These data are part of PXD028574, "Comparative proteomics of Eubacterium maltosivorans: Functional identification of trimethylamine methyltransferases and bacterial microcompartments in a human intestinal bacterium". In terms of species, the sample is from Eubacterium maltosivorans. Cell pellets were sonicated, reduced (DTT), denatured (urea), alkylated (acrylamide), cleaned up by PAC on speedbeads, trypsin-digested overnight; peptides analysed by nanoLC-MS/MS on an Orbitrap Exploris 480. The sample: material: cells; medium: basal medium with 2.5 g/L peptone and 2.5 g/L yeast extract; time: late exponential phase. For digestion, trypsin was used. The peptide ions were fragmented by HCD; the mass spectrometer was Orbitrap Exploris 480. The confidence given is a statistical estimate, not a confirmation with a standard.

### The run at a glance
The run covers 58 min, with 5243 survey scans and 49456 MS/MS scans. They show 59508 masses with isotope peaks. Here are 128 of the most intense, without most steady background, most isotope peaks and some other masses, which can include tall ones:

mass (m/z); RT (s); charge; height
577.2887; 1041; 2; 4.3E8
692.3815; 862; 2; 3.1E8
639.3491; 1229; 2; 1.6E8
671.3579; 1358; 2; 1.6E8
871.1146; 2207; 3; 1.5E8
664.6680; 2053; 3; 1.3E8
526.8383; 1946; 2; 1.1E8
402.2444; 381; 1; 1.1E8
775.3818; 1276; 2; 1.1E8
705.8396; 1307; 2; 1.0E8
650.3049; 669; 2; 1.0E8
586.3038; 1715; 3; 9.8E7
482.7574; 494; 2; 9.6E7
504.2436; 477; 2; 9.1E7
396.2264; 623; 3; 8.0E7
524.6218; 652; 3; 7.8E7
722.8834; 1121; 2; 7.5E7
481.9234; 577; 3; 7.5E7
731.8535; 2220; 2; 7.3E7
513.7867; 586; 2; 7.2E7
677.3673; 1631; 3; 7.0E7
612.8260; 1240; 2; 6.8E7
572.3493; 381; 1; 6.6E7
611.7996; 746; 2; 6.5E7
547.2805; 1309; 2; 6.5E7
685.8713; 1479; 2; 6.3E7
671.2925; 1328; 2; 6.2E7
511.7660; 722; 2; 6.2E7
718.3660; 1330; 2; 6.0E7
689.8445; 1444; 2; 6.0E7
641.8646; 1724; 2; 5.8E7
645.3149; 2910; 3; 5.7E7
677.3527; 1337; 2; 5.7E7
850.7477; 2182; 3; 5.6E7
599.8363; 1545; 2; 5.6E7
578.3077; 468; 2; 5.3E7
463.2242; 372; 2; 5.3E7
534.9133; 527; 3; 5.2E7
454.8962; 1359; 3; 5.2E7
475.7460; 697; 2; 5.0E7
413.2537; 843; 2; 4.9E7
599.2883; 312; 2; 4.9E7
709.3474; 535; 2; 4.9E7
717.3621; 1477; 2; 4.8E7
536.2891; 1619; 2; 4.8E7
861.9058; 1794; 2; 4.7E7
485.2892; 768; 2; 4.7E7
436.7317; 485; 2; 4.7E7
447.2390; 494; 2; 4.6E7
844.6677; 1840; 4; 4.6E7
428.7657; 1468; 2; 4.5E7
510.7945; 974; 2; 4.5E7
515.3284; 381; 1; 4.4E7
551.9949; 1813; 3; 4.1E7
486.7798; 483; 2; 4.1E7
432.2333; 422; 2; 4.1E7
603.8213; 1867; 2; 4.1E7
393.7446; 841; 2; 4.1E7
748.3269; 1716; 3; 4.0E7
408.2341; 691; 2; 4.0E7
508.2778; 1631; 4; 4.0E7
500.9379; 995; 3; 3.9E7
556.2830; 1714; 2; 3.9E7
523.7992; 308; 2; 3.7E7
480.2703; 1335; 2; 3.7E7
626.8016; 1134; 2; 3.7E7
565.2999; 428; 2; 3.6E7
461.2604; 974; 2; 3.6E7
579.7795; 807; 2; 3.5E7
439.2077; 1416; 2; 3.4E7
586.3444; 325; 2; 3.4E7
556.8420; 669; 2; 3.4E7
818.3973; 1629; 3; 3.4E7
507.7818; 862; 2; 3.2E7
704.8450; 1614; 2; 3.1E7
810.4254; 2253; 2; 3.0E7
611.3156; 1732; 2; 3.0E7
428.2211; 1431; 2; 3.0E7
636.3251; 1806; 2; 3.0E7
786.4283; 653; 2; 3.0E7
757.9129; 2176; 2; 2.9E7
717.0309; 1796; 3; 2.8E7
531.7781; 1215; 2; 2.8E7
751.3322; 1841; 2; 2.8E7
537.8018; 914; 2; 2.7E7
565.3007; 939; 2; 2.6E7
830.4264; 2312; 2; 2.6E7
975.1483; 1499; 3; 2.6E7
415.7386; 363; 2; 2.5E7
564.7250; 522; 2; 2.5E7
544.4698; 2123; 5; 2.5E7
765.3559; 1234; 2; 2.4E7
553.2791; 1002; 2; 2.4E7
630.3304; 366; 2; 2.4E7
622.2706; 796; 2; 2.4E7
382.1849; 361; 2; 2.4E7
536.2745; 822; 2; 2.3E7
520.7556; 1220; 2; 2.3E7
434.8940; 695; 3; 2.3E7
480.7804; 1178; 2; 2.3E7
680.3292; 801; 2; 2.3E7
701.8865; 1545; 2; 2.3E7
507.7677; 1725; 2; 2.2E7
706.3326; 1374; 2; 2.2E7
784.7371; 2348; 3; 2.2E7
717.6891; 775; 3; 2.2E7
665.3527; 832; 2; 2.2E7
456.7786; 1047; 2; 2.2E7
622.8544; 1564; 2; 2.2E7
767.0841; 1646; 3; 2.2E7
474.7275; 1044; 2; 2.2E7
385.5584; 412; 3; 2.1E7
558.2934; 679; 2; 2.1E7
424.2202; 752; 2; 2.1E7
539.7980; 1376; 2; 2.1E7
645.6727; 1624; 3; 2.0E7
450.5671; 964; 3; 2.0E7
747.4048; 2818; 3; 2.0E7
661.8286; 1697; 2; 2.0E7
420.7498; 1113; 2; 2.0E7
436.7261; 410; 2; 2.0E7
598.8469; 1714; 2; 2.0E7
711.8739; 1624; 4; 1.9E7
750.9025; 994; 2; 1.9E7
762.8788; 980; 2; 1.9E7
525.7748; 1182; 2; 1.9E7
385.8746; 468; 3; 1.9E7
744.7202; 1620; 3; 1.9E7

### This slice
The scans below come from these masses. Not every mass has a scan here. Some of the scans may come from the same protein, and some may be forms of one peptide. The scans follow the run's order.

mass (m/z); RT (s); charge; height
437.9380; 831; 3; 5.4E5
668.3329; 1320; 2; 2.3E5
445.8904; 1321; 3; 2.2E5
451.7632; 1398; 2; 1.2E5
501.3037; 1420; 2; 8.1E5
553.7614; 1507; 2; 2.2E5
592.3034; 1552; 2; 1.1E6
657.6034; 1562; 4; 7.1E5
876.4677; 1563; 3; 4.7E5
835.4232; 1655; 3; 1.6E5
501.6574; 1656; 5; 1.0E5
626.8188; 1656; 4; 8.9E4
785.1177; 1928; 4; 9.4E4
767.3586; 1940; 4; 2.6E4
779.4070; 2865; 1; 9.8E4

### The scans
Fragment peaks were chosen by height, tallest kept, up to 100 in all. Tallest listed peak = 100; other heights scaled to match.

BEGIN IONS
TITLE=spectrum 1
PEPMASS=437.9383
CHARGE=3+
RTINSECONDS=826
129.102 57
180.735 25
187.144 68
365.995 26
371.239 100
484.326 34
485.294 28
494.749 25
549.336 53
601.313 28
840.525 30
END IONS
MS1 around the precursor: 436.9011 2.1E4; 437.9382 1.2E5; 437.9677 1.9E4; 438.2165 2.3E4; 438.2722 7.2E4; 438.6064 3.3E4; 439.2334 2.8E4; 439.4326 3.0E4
Assignment: TLKEEVKIPVR (99%)
Assignments: y3 371.239; a2 187.144; y9(2+) 549.336; y4 484.326; y7 840.525; b5 601.313; y8(2+) 485.294

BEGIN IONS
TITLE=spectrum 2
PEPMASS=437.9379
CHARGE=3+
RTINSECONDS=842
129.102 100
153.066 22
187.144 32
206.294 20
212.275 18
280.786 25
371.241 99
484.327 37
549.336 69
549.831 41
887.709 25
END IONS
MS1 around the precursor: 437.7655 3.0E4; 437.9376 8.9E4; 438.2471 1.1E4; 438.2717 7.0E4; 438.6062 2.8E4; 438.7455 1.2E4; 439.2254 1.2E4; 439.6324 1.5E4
The same precursor as scan 1 and at about the same time. Recurring here: scan 1's y3, y4 and y9(2+).
Assignment: TLKEEVKIPVR (90%)
Assignments: y3 371.241; y9(2+) 549.336; y4 484.327; a2 187.144

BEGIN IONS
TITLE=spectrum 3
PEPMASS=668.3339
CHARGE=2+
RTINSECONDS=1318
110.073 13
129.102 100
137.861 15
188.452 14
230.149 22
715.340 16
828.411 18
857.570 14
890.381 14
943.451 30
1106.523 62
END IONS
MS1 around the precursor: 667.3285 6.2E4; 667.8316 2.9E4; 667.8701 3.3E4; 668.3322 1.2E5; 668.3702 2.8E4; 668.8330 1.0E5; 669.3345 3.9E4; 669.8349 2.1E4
Assignment: TKYDLDYYVR (90%)
Assignments: y8 1106.523; y7 943.451; b2 230.149; y5 715.340

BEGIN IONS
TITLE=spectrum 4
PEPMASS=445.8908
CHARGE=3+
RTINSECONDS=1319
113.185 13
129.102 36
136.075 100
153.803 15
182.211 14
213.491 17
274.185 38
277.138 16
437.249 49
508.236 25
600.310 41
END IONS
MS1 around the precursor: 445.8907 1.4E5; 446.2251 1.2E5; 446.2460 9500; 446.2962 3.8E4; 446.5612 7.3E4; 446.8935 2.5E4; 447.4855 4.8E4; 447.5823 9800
Assignment: TKYDLDYYVR (90%)
Assignments: immonium Y 136.075; y3 437.249; y4 600.310; y2 274.185; b4 508.236

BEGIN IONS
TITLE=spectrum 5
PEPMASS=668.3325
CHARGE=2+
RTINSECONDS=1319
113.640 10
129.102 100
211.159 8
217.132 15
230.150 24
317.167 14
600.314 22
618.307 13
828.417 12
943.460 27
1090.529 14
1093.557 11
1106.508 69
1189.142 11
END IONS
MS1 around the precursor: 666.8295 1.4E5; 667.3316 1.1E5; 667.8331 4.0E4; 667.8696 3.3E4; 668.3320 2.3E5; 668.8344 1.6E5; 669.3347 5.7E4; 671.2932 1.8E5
The same precursor as scan 3 and at about the same time. The peaks in common include that scan's b2, y7 and y8.
Assignment: TKYDLDYYVR (90%)
Assignments: y8 1106.508; y7 943.460; b2 230.150; y4 600.314; y6 828.417

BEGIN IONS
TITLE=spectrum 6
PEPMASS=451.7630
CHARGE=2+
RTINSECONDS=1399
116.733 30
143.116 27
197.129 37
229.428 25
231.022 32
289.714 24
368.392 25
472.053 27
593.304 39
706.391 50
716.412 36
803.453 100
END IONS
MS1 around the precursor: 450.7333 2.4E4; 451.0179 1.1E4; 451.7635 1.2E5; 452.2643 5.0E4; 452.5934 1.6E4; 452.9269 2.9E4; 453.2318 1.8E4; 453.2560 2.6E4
Assignment: VSIDEVLK (70%)
Assignments: y7 803.453; y6 716.412

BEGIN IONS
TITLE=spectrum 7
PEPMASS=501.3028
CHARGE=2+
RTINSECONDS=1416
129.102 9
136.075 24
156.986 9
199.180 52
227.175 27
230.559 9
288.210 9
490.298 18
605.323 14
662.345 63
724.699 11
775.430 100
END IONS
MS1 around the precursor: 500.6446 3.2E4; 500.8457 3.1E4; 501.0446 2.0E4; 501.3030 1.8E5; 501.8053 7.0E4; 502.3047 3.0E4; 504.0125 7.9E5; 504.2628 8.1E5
Assignment: LLLGDTTLR (99%)
Assignments: y7 775.430; y6 662.345; a2 199.180; b2 227.175; y4 490.298; y5 605.323

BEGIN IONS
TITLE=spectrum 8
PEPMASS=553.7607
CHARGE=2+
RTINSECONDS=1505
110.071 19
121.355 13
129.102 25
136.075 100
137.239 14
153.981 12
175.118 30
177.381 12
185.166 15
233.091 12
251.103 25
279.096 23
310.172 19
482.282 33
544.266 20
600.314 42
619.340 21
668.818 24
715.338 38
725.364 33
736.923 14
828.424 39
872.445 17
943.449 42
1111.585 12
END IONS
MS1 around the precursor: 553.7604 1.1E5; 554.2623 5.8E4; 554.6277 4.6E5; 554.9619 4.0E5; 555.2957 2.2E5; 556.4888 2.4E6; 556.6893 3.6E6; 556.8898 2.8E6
Compared with scan 5, this peptide measures about 229.14 Da lighter. The peaks in common include that scan's y4, y6 and y7.
Assignment: YDLDYYVR (99%)
Assignments: immonium Y 136.075; y7 943.449; y4 600.314; y6 828.424; y5 715.338; y1 175.118; a2 251.103; b2 279.096

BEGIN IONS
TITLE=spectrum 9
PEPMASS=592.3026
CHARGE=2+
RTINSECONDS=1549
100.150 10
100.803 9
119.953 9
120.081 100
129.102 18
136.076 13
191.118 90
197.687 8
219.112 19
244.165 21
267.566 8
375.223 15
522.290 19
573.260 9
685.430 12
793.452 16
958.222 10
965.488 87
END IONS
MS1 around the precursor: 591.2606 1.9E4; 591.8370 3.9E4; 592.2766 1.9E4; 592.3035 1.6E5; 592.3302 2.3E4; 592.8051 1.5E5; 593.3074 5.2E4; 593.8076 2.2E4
Assignment: AFGDGTIFVEK (90%)
Assignments: immonium F 120.081; a2 191.118; y9 965.488; y4 522.290; b2 219.112; y1-H2O 129.102; y7 793.452; y3 375.223

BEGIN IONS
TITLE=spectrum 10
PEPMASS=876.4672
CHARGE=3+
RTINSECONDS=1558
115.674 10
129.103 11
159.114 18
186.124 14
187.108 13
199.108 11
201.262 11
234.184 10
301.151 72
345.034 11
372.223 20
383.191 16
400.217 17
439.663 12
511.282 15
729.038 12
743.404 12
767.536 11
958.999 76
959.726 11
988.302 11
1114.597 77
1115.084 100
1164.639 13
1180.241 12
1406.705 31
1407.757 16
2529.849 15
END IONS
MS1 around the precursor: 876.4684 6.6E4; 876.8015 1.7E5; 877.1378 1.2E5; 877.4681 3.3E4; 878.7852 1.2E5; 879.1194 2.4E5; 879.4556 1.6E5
Assignment: SVNVPTIPGVEKPITSDKEAAEFAK (90%)
Assignments: y21(2+) 1114.597; y18(2+) 958.999; b3 301.151; y13 1406.705; a4 372.223; a2 159.114; b4 400.217; y7(2+) 383.191; internal-PGVEK 511.282; b2 187.108; y1-H2O 129.103; internal-PT 199.108

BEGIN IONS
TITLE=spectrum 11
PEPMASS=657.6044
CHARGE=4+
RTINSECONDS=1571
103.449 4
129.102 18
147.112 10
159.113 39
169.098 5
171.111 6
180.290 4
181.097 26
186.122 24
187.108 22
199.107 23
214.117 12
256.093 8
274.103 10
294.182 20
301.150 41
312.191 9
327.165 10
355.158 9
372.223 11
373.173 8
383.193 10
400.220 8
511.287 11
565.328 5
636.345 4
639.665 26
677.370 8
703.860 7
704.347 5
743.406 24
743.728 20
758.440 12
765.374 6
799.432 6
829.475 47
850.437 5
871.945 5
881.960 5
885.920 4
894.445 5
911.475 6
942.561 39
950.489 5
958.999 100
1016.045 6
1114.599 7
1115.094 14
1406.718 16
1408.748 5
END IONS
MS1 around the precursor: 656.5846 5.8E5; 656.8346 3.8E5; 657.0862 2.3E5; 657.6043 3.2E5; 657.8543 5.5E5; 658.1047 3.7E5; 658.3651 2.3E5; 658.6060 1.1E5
The same neutral mass as scan 10, in a different charge state and at about the same time. Recurring here: scan 10's b2, b3, b4, y7(2+), y13, y18(2+) and y21(2+).
Assignment: SVNVPTIPGVEKPITSDKEAAEFAK (90%)
Assignments: y18(2+) 958.999; b3 301.150; a2 159.113; internal-PT-H2O 181.097; y18(3+) 639.665; y21(3+) 743.406; internal-VN-CO 186.122; internal-PT 199.107; b2 187.108; internal-PTI-H2O 294.182; y1-H2O 129.102; y13 1406.718; y21(2+) 13C 1115.094; internal-VN 214.117; internal-PGVEK 511.287; a4 372.223; y1 147.112; y7(2+) 383.193; internal-PTI 312.191; y19(3+) 677.370; b4 400.220; internal-DKE 373.173; y21(2+) 1114.599; y13(2+) 703.860; y7 765.374; internal-PT-CO 171.111; b2-H2O 169.098; y18-NH3(2+) 950.489; y16(2+) 881.960; y6 636.345

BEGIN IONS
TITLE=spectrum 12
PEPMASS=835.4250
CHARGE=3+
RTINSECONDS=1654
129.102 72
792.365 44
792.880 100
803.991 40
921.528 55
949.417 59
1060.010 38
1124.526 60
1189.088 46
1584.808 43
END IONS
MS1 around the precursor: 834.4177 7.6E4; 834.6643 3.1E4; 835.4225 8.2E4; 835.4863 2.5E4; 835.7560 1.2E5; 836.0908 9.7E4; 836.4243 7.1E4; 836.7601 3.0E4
Assignment: KKEVDAIHPGYGFLSENPEFAR (60%)
Assignments: b2(2+) 129.102; y20(2+) 1124.526; y8 949.417; b8 921.528; y14(2+) 792.365; y19(2+) 1060.010

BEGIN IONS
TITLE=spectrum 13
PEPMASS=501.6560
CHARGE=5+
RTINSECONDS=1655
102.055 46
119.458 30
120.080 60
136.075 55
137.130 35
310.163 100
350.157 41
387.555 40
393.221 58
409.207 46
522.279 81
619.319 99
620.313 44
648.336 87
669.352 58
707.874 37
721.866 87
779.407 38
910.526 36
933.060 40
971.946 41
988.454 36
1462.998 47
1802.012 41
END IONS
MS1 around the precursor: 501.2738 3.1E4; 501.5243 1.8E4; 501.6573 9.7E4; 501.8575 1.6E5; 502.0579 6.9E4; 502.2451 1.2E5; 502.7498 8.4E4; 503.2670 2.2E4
Assignment: KKEVDAIHPGYGFLSENPEFAR (60%)
Assignments: y5(2+) 310.163; y5 619.319; b12(2+) 648.336; b13(2+) 721.866; immonium F 120.080; y3 393.221; immonium Y 136.075; immonium E 102.055

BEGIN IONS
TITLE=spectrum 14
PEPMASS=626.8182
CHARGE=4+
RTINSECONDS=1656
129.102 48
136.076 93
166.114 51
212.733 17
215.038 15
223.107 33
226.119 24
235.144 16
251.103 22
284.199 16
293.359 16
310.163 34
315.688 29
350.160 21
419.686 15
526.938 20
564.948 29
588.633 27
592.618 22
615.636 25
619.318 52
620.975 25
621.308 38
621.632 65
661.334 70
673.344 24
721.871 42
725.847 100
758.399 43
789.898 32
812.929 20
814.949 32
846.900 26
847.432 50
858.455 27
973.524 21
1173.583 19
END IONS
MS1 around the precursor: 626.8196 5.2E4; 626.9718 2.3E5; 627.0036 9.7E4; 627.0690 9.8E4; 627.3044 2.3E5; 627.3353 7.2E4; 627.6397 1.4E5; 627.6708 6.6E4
Assignment: KKEVDAIHPGYGFLSENPEFAR (60%)
Assignments: immonium Y 136.076; y5 619.318; b2(2+) 129.102; b13(2+) 721.871; y5(2+) 310.163; b15-H2O(2+) 812.929

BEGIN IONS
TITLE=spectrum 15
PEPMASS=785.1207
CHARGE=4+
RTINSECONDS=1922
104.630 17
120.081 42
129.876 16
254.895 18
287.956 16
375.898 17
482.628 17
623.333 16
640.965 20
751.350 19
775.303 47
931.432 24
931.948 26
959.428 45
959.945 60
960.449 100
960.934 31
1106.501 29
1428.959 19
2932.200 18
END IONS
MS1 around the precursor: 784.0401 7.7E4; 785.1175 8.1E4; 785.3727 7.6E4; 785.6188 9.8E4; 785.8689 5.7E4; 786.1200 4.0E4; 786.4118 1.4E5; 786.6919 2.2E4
Assignment: RC[Propionamide]EEEGIAFIGPTHTMMEQMGDKIQSK (35%)
Assignments: y17(2+) 13C 960.449; y17(2+) 959.945; b6 775.303; b8 959.428; immonium F 120.081; b9 1106.501; y16(2+) 931.432

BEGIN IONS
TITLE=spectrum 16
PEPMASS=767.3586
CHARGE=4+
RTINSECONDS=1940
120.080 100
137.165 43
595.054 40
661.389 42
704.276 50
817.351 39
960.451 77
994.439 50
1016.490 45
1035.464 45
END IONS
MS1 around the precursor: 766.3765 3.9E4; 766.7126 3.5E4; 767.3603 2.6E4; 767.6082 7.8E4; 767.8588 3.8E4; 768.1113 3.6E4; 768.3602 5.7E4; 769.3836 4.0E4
Assignment: RCEEEGIAFIGPTHTMMEQMGDKIQSK (60%)
Assignments: immonium F 120.080; b6 704.276; y18(2+) 1016.490; b9 1035.464; b7 817.351

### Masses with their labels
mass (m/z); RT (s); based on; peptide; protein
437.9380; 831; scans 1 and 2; TLKEEVKIPVR; Pyruvate carboxylase (A0A4V1GMD1)
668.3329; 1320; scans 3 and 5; TKYDLDYYVR; Pyruvate carboxylase (A0A4V1GMD1)
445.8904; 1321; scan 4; TKYDLDYYVR; Pyruvate carboxylase (A0A4V1GMD1)
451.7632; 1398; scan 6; VSIDEVLK (uncertain); Pyruvate carboxylase (A0A4V1GMD1), if the peptide is right
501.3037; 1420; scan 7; LLLGDTTLR; Pyruvate carboxylase (A0A4V1GMD1)
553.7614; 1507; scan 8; YDLDYYVR; Pyruvate carboxylase (A0A4V1GMD1)
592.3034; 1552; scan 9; AFGDGTIFVEK; Pyruvate carboxylase (A0A4V1GMD1)
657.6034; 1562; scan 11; SVNVPTIPGVEKPITSDKEAAEFAK; Pyruvate carboxylase (A0A4V1GMD1)
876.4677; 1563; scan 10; SVNVPTIPGVEKPITSDKEAAEFAK; Pyruvate carboxylase (A0A4V1GMD1)
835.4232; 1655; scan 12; KKEVDAIHPGYGFLSENPEFAR (uncertain); Pyruvate carboxylase (A0A4V1GMD1), if the peptide is right
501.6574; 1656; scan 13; KKEVDAIHPGYGFLSENPEFAR (uncertain); Pyruvate carboxylase (A0A4V1GMD1), if the peptide is right
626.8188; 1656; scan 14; KKEVDAIHPGYGFLSENPEFAR (uncertain); Pyruvate carboxylase (A0A4V1GMD1), if the peptide is right
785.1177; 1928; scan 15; RC[Propionamide]EEEGIAFIGPTHTMMEQMGDKIQSK (only a guess); Pyruvate carboxylase (A0A4V1GMD1), if the peptide is right
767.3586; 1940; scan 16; RCEEEGIAFIGPTHTMMEQMGDKIQSK (uncertain); Pyruvate carboxylase (A0A4V1GMD1), if the peptide is right
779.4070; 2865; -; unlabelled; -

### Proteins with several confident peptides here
- Scans 1, 2, 3, 4, 5, 7, 8, 9, 10 and 11: 6 peptides of Pyruvate carboxylase (CPZ25_016565, A0A4V1GMD1). These scans cover residues 128-152, 194-204, 528-536, 681-690 and 723-733 of its 1142 residues. Scans 6, 12, 13, 14, 15 and 16 may belong here too.